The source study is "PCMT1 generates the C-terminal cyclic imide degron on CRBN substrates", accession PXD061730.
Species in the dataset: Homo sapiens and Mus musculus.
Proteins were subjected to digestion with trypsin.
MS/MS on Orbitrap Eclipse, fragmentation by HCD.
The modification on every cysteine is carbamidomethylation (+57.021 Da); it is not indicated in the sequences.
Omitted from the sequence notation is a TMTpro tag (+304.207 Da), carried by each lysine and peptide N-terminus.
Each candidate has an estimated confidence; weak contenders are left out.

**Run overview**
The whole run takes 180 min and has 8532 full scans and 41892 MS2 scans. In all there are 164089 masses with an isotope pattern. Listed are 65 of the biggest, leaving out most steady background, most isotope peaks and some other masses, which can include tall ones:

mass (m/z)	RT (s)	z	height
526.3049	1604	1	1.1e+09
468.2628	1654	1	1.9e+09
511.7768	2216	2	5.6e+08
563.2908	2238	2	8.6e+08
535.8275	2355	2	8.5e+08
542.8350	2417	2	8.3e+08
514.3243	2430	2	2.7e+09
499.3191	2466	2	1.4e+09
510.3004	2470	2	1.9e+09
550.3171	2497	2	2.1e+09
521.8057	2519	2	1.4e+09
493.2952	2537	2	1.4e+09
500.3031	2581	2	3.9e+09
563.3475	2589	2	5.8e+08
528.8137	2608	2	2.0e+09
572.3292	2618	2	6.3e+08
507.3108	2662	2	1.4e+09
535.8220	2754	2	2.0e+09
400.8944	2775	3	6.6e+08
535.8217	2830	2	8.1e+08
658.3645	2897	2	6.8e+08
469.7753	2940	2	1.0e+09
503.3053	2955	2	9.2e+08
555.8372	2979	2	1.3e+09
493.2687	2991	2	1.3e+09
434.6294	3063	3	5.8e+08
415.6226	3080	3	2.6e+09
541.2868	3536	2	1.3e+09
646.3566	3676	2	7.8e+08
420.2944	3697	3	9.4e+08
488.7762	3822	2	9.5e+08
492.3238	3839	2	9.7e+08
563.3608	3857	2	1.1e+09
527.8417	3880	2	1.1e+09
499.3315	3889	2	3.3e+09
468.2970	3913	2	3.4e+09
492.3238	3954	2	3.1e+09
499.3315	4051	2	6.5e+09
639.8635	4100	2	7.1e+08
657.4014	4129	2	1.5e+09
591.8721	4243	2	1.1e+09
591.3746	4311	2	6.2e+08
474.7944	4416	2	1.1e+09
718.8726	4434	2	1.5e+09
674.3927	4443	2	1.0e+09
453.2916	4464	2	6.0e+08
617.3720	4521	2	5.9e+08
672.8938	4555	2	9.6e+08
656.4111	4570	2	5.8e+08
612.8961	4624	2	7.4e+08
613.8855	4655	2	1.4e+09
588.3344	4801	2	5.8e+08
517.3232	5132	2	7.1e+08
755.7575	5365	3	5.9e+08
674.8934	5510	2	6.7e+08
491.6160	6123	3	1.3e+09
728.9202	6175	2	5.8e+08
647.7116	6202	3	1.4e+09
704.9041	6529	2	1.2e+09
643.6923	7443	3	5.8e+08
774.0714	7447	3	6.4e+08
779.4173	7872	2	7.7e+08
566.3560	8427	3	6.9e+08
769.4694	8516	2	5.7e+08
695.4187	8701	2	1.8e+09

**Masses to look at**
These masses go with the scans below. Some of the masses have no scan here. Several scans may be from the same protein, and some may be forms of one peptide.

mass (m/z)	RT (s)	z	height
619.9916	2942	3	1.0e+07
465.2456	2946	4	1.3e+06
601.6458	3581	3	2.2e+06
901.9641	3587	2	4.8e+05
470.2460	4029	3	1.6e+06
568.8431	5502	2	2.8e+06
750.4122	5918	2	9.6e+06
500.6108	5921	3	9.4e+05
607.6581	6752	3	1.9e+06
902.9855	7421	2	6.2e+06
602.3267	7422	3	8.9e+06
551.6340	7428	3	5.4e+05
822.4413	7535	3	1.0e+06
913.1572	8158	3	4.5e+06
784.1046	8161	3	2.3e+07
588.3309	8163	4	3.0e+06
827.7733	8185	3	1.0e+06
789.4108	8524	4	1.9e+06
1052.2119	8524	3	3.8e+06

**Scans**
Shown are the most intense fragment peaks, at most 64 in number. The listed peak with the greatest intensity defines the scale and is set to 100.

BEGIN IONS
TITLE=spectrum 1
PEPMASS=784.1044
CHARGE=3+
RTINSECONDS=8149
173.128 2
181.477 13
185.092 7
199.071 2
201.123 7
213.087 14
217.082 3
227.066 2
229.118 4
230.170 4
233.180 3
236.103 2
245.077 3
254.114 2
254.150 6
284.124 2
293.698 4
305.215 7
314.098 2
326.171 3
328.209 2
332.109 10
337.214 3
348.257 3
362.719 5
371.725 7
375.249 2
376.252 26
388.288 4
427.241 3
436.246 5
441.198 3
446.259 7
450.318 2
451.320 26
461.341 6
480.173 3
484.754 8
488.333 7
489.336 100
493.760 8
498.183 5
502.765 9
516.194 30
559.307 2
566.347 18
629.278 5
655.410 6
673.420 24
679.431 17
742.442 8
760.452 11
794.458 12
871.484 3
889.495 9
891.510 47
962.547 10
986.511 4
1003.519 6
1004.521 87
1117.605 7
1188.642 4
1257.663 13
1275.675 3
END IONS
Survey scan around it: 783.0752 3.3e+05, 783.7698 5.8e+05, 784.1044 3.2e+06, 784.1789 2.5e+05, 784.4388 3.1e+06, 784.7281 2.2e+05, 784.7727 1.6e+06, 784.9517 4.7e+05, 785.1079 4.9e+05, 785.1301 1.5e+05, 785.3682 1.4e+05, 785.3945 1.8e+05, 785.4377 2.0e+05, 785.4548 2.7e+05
Best hit: ALPSSEDLASLAPDLDK
Match probability: 0.99
Runners-up: none found
Protein: Dynamin-like GTPase OPA1, mitochondrial (Opa1, P58281)
Peaks accounted for: [(489.336, "b2"), (1004.521, "b7"), (891.510, "y5"), (516.194, "int. PSSED"), (451.320, "y1"), (376.252, "b1"), (673.420, "b4"), (566.347, "y2"), (679.431, "y3"), (213.087, "int. PD"), (1257.663, "b10-H2O"), (794.458, "y4"), (760.452, "b5"), (962.547, "y6"), (332.109, "int. SED"), (889.495, "b6"), (742.442, "b5-H2O"), (201.123, "int. SL"), (1117.605, "b8"), (446.259, "y5²⁺"), (185.092, "int. PS"), (305.215, "intact tag"), (655.410, "b4-H2O"), (461.341, "a2"), (629.278, "int. PSSEDL"), (1188.642, "b9"), (229.118, "int. DL"), (986.511, "b7-H2O"), (245.077, "int. ED"), (217.082, "int. SE"), (1275.675, "b10"), (348.257, "a1"), (441.198, "int. PDLD"), (326.171, "int. PDL"), (871.484, "b6-H2O"), (284.124, "int. APD"), (199.071, "int. SE-H2O"), (227.066, "int. ED-H2O"), (173.128, "int. SL-CO"), (314.098, "int. SED-H2O")]

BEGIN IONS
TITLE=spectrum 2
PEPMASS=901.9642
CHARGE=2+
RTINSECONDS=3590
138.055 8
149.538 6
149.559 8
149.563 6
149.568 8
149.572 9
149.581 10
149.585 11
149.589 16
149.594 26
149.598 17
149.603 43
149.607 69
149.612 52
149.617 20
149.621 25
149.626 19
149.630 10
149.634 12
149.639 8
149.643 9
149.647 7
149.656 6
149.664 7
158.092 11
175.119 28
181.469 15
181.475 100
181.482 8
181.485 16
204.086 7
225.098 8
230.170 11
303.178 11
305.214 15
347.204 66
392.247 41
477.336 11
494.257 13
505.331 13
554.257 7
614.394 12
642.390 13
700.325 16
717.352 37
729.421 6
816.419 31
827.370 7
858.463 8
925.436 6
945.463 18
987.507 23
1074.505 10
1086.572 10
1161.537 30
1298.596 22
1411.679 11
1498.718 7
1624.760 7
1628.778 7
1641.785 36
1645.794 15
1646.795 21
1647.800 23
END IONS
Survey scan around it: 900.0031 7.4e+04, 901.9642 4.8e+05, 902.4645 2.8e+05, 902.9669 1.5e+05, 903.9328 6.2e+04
Best hit: SLHSEEVPASDTAR
Match probability: 0.99
Runners-up: none found
Protein: IQ motif and SEC7 domain-containing protein 1 (Iqsec1, Q8R0S2)
Peaks accounted for: [(347.204, "y3"), (392.247, "b1"), (717.352, "y7"), (816.419, "y8"), (1161.537, "y11"), (175.119, "y1"), (987.507, "b6"), (1298.596, "y12"), (945.463, "y9"), (700.325, "y7-NH3"), (305.214, "intact tag"), (642.390, "b3"), (505.331, "b2"), (614.394, "a3"), (158.092, "y1-NH3"), (477.336, "a2"), (1411.679, "y13"), (1074.505, "y10"), (1086.572, "b7"), (858.463, "b5"), (729.421, "b4")]

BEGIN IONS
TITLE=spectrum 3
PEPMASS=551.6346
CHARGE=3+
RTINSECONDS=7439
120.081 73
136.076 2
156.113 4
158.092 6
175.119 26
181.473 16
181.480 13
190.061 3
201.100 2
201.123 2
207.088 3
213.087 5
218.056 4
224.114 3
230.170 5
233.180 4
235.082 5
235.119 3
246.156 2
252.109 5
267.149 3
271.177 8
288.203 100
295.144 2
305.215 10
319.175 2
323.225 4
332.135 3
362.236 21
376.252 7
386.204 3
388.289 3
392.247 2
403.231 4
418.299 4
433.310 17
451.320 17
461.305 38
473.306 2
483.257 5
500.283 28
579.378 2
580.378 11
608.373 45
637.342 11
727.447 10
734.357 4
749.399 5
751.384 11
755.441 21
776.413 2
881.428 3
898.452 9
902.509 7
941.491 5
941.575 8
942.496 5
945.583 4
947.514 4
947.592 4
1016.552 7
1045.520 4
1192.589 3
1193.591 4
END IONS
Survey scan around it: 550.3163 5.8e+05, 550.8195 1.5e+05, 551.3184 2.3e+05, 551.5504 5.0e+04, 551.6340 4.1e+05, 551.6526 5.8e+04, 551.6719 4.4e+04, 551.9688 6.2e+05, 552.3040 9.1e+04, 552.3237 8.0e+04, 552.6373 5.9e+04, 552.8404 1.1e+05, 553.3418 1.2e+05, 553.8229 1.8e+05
Best hit: GVFFFNHPDLR
Match probability: 0.99
Runners-up: none found
Protein: NADH dehydrogenase [ubiquinone] iron-sulfur protein 3, mitochondrial (Ndufs3, Q9DCT2)
Peaks accounted for: [(288.203, "y2"), (120.081, "imm. F"), (608.373, "b3"), (461.305, "b2"), (500.283, "y4"), (175.119, "y1"), (362.236, "b1"), (755.441, "b4"), (433.310, "a2"), (751.384, "y6"), (580.378, "a3"), (637.342, "y5"), (727.447, "a4"), (305.215, "intact tag"), (898.452, "y7"), (271.177, "y2-NH3"), (1016.552, "b6"), (902.509, "b5"), (158.092, "y1-NH3"), (483.257, "y4-NH3"), (252.109, "int. NH"), (213.087, "int. PD"), (1045.520, "y8"), (403.231, "y3"), (734.357, "y6-NH3"), (1193.591, "y9+i"), (386.204, "y3-NH3"), (235.119, "int. HP"), (267.149, "int. FF-CO"), (1192.589, "y9"), (881.428, "y7-NH3"), (224.114, "int. NH-CO"), (295.144, "int. FF"), (319.175, "y5²⁺")]

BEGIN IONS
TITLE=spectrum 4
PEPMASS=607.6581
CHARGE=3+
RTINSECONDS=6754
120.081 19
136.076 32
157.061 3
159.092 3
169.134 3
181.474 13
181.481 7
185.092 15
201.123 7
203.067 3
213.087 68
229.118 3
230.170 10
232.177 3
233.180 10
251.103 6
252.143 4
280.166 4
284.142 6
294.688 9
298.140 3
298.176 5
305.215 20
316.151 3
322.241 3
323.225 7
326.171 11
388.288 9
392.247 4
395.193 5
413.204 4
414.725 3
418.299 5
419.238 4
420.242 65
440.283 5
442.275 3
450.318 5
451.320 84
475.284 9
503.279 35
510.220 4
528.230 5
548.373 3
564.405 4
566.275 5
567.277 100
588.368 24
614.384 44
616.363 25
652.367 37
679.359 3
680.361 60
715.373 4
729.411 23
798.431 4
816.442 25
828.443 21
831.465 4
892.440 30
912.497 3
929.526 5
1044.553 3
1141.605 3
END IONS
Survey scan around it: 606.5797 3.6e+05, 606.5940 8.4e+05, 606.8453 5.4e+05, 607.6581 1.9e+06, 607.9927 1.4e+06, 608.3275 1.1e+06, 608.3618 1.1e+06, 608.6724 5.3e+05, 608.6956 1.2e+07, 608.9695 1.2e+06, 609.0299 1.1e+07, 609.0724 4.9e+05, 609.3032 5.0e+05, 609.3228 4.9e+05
Best hit: DM(+15.99)IPDLSDYK
Match probability: 0.99
Runners-up: none found
Protein: Dynamin-like GTPase OPA1, mitochondrial (Opa1, P58281)
Peaks accounted for: [(567.277, "b2"), (451.320, "y1"), (213.087, "int. PD"), (420.242, "b1"), (680.361, "b3"), (614.384, "y2"), (652.367, "a3"), (503.279, "b2-CH4SO"), (136.076, "imm. Y"), (892.440, "b5"), (616.363, "b3-CH4SO"), (816.442, "y4"), (729.411, "y3"), (828.443, "b5-CH4SO"), (305.215, "intact tag"), (185.092, "int. PD-CO"), (326.171, "int. IPD"), (201.123, "int. LS"), (929.526, "y5"), (528.230, "int. PDLSD"), (798.431, "y4-H2O"), (392.247, "a1"), (413.204, "int. PDLS"), (1044.553, "y6"), (316.151, "int. DLS"), (203.067, "int. SD"), (298.140, "int. DLS-H2O"), (1141.605, "y7"), (229.118, "int. DL"), (912.497, "y5-NH3")]

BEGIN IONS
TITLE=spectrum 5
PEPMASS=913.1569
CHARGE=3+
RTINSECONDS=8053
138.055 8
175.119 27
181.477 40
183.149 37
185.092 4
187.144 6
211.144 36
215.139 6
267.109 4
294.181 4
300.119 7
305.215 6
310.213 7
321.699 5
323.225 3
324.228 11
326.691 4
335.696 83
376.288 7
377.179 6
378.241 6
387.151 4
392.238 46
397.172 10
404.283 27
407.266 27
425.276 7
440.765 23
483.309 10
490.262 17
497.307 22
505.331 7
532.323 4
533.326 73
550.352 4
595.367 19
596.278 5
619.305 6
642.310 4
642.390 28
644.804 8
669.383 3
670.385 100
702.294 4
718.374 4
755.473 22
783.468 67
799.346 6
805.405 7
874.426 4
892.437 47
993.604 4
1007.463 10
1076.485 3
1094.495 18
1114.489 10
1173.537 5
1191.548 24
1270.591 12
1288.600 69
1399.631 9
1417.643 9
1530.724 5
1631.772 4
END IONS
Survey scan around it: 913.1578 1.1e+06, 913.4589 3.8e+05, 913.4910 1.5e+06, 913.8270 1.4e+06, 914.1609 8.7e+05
Best hit: VEHLPLLTIEPPSDSSVELSDR
Match probability: 0.99
Runners-up: none found
Protein: IQ motif and SEC7 domain-containing protein 1 (Iqsec1, Q8R0S2)
Peaks accounted for: [(670.385, "b3"), (335.696, "b3²⁺"), (533.326, "b2"), (1288.600, "y12"), (783.468, "b4"), (892.437, "y8"), (392.238, "b4²⁺"), (183.149, "int. LP-CO"), (211.144, "int. LP"), (642.390, "a3"), (175.119, "y1"), (404.283, "b1"), (1191.548, "y11"), (440.765, "b5²⁺"), (497.307, "b6²⁺"), (755.473, "a4"), (595.367, "b8-H2O²⁺"), (1094.495, "y10"), (490.262, "y4"), (1270.591, "y12-H2O"), (324.228, "int. LPL"), (397.172, "int. PPSD"), (1007.463, "y9"), (1417.643, "y13"), (1399.631, "y13-H2O"), (644.804, "y12²⁺"), (805.405, "y7"), (505.331, "a2"), (300.119, "int. PSD"), (376.288, "a1"), (425.276, "int. PLLT"), (619.305, "y5"), (187.144, "int. LT-CO"), (305.215, "intact tag"), (377.179, "y3"), (215.139, "int. LT"), (1173.537, "y11-H2O"), (1530.724, "y14"), (596.278, "y11²⁺"), (993.604, "b6"), (718.374, "y6"), (326.691, "b3-H2O²⁺"), (387.151, "int. PSDS"), (874.426, "y8-H2O"), (185.092, "int. PS"), (267.109, "int. EH"), (1631.772, "y15"), (1076.485, "y10-H2O")]

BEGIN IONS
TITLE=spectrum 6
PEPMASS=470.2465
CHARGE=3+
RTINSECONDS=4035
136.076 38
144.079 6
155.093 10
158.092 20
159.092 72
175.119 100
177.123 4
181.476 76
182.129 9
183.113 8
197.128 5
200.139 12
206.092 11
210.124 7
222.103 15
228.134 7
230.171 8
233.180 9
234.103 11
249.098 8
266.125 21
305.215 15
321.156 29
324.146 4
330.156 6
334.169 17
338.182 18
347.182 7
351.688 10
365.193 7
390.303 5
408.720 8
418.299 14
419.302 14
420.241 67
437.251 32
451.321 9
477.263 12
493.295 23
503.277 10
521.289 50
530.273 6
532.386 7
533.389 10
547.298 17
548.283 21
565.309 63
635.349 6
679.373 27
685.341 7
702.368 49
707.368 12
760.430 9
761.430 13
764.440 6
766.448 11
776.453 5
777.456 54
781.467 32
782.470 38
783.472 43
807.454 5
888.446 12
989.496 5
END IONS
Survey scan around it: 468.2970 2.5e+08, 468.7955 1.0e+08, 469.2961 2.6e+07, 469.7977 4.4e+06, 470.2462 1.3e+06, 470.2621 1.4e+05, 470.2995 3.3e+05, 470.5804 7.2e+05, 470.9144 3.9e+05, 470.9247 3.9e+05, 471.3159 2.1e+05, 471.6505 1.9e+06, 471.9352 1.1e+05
Best hit: DTWHQVYR
Match probability: 0.99
Runners-up: none found
Protein: Dynamin-like GTPase OPA1, mitochondrial (Opa1, P58281)
Peaks accounted for: [(175.119, "y1"), (159.092, "imm. W"), (420.241, "b1"), (565.309, "y4"), (521.289, "b2"), (702.368, "y5"), (136.076, "imm. Y"), (437.251, "y3"), (321.156, "y2-NH3"), (679.373, "a3"), (493.295, "a2"), (266.125, "int. HQ"), (548.283, "y4-NH3"), (158.092, "y1-NH3"), (338.182, "y2"), (547.298, "y4-H2O"), (305.215, "intact tag"), (707.368, "b3"), (888.446, "y6"), (200.139, "int. QV-CO"), (503.277, "b2-H2O"), (351.688, "y5²⁺"), (365.193, "int. HQV"), (685.341, "y5-NH3"), (228.134, "int. QV"), (989.496, "y7"), (324.146, "int. WH")]

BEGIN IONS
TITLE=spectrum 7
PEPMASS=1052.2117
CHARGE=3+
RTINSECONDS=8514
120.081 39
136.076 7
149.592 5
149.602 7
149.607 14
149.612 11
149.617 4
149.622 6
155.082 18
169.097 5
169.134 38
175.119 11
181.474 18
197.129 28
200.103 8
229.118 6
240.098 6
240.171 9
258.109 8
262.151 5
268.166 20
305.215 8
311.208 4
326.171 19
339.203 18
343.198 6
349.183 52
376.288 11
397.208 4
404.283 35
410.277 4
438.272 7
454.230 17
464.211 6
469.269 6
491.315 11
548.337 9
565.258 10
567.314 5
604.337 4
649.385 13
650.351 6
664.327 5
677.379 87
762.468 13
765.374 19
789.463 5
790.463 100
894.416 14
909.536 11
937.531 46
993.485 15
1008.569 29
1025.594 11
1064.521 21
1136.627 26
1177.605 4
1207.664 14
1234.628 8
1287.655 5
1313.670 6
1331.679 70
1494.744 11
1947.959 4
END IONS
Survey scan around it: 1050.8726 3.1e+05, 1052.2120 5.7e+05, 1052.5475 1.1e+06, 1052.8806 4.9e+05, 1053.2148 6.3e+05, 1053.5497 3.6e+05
Best hit: VSGELFAQAPVEQYPGIAVETVTDSSR
Match probability: 0.99
Runners-up: none found
Protein: Adaptin ear-binding coat-associated protein 1 (Necap1, Q9CR95)
Peaks accounted for: [(790.463, "b5"), (677.379, "b4"), (1331.679, "y13"), (349.183, "y3"), (937.531, "b6"), (120.081, "imm. F"), (169.134, "int. PV-CO"), (404.283, "b1"), (1008.569, "b7"), (197.129, "int. PV"), (1136.627, "b8"), (1064.521, "y10"), (268.166, "int. APV"), (326.171, "int. PVE"), (765.374, "y7"), (155.082, "int. PG"), (339.203, "int. PGIA"), (454.230, "int. PVEQ"), (993.485, "y9"), (894.416, "y8"), (1207.664, "b9"), (649.385, "a4"), (762.468, "a5"), (175.119, "y1"), (491.315, "b2"), (376.288, "a1"), (909.536, "a6"), (1494.744, "y14"), (565.258, "y5"), (548.337, "b3"), (1234.628, "y12"), (258.109, "int. EQ"), (305.215, "intact tag"), (200.103, "int. AQ"), (136.076, "imm. Y"), (438.272, "int. PGIAV"), (240.098, "int. EQ-H2O"), (464.211, "y4"), (1313.670, "y13-H2O"), (229.118, "int. VE"), (664.327, "y6"), (567.314, "int. PGIAVE"), (262.151, "y2"), (169.097, "int. AP"), (397.208, "int. APVE"), (1947.959, "y18"), (1177.605, "y11")]

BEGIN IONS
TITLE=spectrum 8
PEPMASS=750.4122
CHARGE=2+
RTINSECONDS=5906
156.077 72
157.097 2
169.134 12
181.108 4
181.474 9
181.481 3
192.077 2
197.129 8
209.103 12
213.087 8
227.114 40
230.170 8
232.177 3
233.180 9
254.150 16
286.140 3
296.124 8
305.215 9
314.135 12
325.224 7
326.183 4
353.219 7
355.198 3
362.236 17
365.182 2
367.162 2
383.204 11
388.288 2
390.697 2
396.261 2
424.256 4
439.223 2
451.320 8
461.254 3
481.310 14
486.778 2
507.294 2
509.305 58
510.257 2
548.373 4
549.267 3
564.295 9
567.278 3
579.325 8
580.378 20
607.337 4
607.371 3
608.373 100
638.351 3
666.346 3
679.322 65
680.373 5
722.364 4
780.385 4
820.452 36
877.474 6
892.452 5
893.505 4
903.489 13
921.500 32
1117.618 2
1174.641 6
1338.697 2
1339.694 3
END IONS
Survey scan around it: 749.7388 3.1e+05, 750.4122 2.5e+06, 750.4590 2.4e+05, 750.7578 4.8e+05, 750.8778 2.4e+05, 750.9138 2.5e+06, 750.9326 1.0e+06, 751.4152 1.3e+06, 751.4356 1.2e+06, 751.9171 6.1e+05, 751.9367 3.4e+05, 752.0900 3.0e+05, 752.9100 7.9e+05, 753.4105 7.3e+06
Best hit: GFVPDTPVGVAH
Match probability: 0.99
Runners-up: none found
Protein: IQ motif and SEC7 domain-containing protein 1 (Iqsec1, Q8R0S2)
Peaks accounted for: [(608.373, "b3"), (156.077, "y1"), (509.305, "b2"), (227.114, "y2"), (820.452, "b5"), (921.500, "b6"), (580.378, "a3"), (362.236, "b1"), (254.150, "int. PVG"), (481.310, "a2"), (903.489, "b6-H2O"), (169.134, "int. VP-CO"), (314.135, "int. PDT"), (209.103, "y2-H2O"), (383.204, "y4"), (305.215, "intact tag"), (213.087, "int. PD"), (197.129, "int. VP"), (296.124, "int. PDT-H2O"), (579.325, "y6"), (353.219, "int. PVGV"), (1174.641, "b9"), (680.373, "y7"), (892.452, "y9"), (326.183, "y3"), (893.505, "a6"), (424.256, "int. PVGVA"), (355.198, "int. TPVG"), (567.278, "int. PDTPVG"), (1117.618, "b8"), (510.257, "int. PDTPV"), (157.097, "int. VG")]

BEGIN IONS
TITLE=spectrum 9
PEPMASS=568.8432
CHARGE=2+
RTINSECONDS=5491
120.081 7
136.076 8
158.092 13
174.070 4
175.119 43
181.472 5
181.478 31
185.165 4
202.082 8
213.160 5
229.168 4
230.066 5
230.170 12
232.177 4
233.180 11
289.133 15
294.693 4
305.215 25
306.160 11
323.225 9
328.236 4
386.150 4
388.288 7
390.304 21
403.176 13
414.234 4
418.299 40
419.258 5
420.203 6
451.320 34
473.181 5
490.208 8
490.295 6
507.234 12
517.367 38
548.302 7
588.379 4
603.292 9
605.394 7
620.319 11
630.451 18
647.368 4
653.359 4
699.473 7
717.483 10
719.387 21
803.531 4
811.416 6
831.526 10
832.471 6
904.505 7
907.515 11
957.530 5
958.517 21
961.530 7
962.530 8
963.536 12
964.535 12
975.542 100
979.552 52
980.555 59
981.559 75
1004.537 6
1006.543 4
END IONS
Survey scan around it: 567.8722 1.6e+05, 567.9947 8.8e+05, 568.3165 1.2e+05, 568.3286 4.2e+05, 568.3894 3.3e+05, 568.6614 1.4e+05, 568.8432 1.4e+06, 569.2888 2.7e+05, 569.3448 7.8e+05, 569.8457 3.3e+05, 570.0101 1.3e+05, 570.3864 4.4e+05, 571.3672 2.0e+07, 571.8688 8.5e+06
Best hit: IVLSNMR
Match probability: 0.99
Runners-up: none found
Protein: IQ motif and SEC7 domain-containing protein 1 (Iqsec1, Q8R0S2)
Peaks accounted for: [(175.119, "y1"), (418.299, "b1"), (517.367, "b2"), (305.215, "intact tag"), (719.387, "y6"), (390.304, "a1"), (630.451, "b3"), (289.133, "y2-NH3"), (158.092, "y1-NH3"), (403.176, "y3-NH3"), (507.234, "y4"), (306.160, "y2"), (620.319, "y5"), (831.526, "b5"), (717.483, "b4"), (603.292, "y5-NH3"), (490.208, "y4-NH3"), (699.473, "b4-H2O"), (420.203, "y3"), (414.234, "int. VLSN"), (803.531, "a5")]

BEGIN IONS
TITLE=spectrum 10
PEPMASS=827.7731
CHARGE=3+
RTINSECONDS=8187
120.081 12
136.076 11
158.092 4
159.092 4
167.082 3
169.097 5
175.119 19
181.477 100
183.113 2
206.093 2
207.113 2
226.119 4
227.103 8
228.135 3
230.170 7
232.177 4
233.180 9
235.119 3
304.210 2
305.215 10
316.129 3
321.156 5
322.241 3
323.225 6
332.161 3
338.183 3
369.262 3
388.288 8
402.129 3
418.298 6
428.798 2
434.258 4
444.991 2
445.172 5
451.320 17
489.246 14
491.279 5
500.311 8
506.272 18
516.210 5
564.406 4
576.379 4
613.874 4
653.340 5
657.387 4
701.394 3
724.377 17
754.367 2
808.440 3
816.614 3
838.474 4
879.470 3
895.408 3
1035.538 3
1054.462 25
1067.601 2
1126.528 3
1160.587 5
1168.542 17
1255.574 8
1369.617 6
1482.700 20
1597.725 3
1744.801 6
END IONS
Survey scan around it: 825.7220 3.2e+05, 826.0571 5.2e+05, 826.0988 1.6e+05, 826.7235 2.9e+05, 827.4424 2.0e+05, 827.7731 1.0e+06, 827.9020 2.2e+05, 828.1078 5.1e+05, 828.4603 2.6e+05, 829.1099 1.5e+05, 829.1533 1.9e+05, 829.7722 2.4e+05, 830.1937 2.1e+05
Best hit: KFDLNSPW(+31.99)EAFPAYR
Match probability: 0.85
Runners-up: anything else (confidence 0.15)
Protein: NADH dehydrogenase [ubiquinone] iron-sulfur protein 3, mitochondrial (Ndufs3, Q9DCT2)
Peaks accounted for: [(1054.462, "y8-NH3"), (1482.700, "y12"), (175.119, "y1"), (506.272, "y4"), (1168.542, "y9"), (724.377, "y6"), (489.246, "y4-NH3"), (120.081, "imm. F"), (136.076, "imm. Y"), (305.215, "intact tag"), (500.311, "b3²⁺"), (1255.574, "y10"), (1369.617, "y11"), (1744.801, "y14"), (653.340, "y5"), (445.172, "int. PW(+31.99)E"), (169.097, "int. PA"), (516.210, "int. PW(+31.99)EA"), (321.156, "y2-NH3"), (158.092, "y1-NH3"), (613.874, "b5²⁺"), (159.092, "imm. W"), (657.387, "b6²⁺"), (1597.725, "y13"), (338.183, "y2"), (332.161, "int. PAY"), (316.129, "int. PW(+31.99)"), (369.262, "b1²⁺"), (228.135, "int. LN"), (879.470, "b9²⁺")]

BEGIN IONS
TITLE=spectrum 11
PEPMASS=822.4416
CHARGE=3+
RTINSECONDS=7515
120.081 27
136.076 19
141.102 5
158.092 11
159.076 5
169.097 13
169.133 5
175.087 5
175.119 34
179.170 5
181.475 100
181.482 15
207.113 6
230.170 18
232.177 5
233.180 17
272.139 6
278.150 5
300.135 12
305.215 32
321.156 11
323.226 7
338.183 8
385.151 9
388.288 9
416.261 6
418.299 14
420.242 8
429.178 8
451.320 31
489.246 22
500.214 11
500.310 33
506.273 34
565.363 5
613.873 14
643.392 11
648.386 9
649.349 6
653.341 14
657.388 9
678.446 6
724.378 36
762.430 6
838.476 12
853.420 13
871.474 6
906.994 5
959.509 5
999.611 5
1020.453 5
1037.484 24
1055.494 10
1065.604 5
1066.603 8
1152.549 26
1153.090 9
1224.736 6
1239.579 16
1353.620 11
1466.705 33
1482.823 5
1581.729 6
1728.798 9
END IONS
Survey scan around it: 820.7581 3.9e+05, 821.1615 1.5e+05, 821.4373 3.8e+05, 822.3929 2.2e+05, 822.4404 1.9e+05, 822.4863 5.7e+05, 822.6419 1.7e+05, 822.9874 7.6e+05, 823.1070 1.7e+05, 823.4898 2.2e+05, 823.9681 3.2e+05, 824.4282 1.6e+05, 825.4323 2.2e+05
Against scan 10, this peptide measures about 15.99 Da lighter. The peaks in common include that scan's b3²⁺, b5²⁺, b6²⁺, y1, y2, y4, y5 and y6. Shifted by that mass, divided by the ion's charge: that scan's b9²⁺ to 871.474, y9 to 1152.549, y10 to 1239.579, y11 to 1353.620, y12 to 1466.705.
Best hit: KFDLNSPW(+15.99)EAFPAYR
Match probability: 0.90
Runners-up: none found
Protein: NADH dehydrogenase [ubiquinone] iron-sulfur protein 3, mitochondrial (Ndufs3, Q9DCT2)
Peaks accounted for: [(724.378, "y6"), (175.119, "y1"), (506.273, "y4"), (500.310, "b3²⁺"), (1466.705, "y12"), (305.215, "intact tag"), (120.081, "imm. F"), (1152.549, "y9"), (1037.484, "y8-H2O"), (489.246, "y4-NH3"), (136.076, "imm. Y"), (1239.579, "y10"), (613.873, "b5²⁺"), (653.341, "y5"), (169.097, "int. PA"), (853.420, "y7"), (300.135, "int. PW(+15.99)"), (1353.620, "y11"), (321.156, "y2-NH3"), (158.092, "y1-NH3"), (500.214, "int. PW(+15.99)EA"), (1055.494, "y8"), (657.388, "b6²⁺"), (648.386, "b6-H2O²⁺"), (1728.798, "y14"), (429.178, "int. PW(+15.99)E"), (338.183, "y2"), (272.139, "int. PW(+15.99)-CO"), (1581.729, "y13"), (871.474, "b9²⁺"), (141.102, "int. PA-CO"), (906.994, "b10²⁺"), (999.611, "b3")]

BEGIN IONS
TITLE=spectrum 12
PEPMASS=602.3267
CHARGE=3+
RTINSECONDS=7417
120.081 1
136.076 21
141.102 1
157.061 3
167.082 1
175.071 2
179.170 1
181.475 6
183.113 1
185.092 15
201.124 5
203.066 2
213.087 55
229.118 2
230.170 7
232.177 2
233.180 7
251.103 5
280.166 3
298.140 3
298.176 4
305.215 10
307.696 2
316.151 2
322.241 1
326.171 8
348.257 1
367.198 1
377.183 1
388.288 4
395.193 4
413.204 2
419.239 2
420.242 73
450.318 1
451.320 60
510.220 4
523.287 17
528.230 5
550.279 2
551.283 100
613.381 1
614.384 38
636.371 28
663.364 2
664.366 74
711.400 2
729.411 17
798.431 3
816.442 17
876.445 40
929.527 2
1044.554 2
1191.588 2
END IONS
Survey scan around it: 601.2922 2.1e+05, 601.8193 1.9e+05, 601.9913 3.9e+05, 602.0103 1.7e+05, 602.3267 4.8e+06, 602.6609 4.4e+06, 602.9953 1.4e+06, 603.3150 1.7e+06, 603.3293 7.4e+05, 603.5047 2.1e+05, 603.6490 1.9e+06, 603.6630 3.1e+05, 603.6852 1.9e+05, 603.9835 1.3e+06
Relative to scan 4, this peptide measures about 15.99 Da lighter. Shared peaks include that scan's b1, y1, y2, y3, y4, y5 and y6. Shifted by that mass: scan 4's b2 to 551.283, b3 to 664.366, b5 to 876.445.
Best hit: DMIPDLSDYK
Match probability: 0.99
Runners-up: none found
Protein: Dynamin-like GTPase OPA1, mitochondrial (Opa1, P58281)
Peaks accounted for: [(551.283, "b2"), (664.366, "b3"), (420.242, "b1"), (451.320, "y1"), (213.087, "int. PD"), (876.445, "b5"), (614.384, "y2"), (636.371, "a3"), (136.076, "imm. Y"), (523.287, "a2"), (729.411, "y3"), (816.442, "y4"), (185.092, "int. PD-CO"), (305.215, "intact tag"), (326.171, "int. IPD"), (201.124, "int. LS"), (528.230, "int. PDLSD"), (798.431, "y4-H2O"), (298.140, "int. DLS-H2O"), (316.151, "int. DLS"), (413.204, "int. PDLS"), (203.066, "int. SD"), (307.696, "y2²⁺"), (929.527, "y5"), (1044.554, "y6"), (175.071, "int. SD-CO"), (711.400, "y3-H2O"), (229.118, "int. DL"), (1191.588, "b8"), (183.113, "int. LS-H2O")]

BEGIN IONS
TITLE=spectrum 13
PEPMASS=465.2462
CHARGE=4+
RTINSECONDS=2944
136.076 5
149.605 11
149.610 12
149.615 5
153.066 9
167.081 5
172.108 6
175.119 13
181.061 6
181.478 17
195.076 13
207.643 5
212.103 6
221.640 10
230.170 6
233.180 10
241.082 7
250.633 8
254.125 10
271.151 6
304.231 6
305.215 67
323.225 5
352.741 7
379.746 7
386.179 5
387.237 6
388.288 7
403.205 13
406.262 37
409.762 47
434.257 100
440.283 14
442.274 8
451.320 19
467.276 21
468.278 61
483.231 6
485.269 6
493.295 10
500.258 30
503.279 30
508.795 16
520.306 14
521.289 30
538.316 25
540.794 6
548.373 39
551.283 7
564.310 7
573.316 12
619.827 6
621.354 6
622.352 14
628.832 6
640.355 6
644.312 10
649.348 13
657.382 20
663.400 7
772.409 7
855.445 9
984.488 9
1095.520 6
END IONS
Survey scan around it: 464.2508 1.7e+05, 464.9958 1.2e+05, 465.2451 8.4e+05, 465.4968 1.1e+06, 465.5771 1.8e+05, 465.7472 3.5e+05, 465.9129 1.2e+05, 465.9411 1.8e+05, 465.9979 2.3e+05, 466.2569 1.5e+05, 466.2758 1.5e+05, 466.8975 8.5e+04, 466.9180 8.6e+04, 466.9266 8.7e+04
Best hit: ESQEM(+15.99)DNRPK
Match probability: 0.99
Runners-up: none found
Protein: Adaptin ear-binding coat-associated protein 1 (Necap1, Q9CR95)
Peaks accounted for: [(434.257, "b1"), (305.215, "intact tag"), (409.762, "y4²⁺"), (548.373, "y2"), (406.262, "a1"), (521.289, "b2"), (503.279, "b2-H2O"), (467.276, "y5²⁺"), (451.320, "y1"), (508.795, "y6-CH4SO²⁺"), (649.348, "b3"), (493.295, "a2"), (352.741, "y3²⁺"), (540.794, "y6²⁺"), (483.231, "int. DNRP"), (621.354, "a3"), (386.179, "int. DNR")]

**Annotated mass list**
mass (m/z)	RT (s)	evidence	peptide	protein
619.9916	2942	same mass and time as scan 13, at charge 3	ESQEM(+15.99)DNRPK	Necap1
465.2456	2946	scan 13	ESQEM(+15.99)DNRPK	Necap1
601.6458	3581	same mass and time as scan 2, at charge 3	SLHSEEVPASDTAR	Iqsec1
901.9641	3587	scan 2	SLHSEEVPASDTAR	Iqsec1
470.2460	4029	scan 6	DTWHQVYR	Opa1
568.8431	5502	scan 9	IVLSNMR	Iqsec1
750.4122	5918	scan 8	GFVPDTPVGVAH	Iqsec1
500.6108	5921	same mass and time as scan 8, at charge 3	GFVPDTPVGVAH	Iqsec1
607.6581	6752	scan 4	DM(+15.99)IPDLSDYK	Opa1
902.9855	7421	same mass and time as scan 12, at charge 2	DMIPDLSDYK	Opa1
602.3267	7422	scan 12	DMIPDLSDYK	Opa1
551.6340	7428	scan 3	GVFFFNHPDLR	Ndufs3
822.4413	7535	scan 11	KFDLNSPW(+15.99)EAFPAYR	Ndufs3
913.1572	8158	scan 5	VEHLPLLTIEPPSDSSVELSDR	Iqsec1
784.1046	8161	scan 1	ALPSSEDLASLAPDLDK	Opa1
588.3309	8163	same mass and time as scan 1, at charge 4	ALPSSEDLASLAPDLDK	Opa1
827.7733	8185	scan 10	KFDLNSPW(+31.99)EAFPAYR	Ndufs3
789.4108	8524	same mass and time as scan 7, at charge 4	VSGELFAQAPVEQYPGIAVETVTDSSR	Necap1
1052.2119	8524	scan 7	VSGELFAQAPVEQYPGIAVETVTDSSR	Necap1

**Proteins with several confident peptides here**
- Scans 1, 4, 6 and 12: 3 peptides of Dynamin-like GTPase OPA1, mitochondrial (Opa1, P58281). These scans cover residues 124-133, 155-171 and 835-842 of its 960 residues.
- Scans 2, 5, 8 and 9: 4 peptides of IQ motif and SEC7 domain-containing protein 1 (Iqsec1, Q8R0S2). These scans cover residues 169-175, 260-273, 372-393 and 548-559 of its 961 residues.
- Scans 3, 10 and 11: 2 peptides of NADH dehydrogenase [ubiquinone] iron-sulfur protein 3, mitochondrial (Ndufs3, Q9DCT2). These scans cover residues 174-184 and 231-245 of its 263 residues.
- Scans 7 and 13: 2 peptides of Adaptin ear-binding coat-associated protein 1 (Necap1, Q9CR95). These scans cover residues 64-90 and 139-148 of its 275 residues.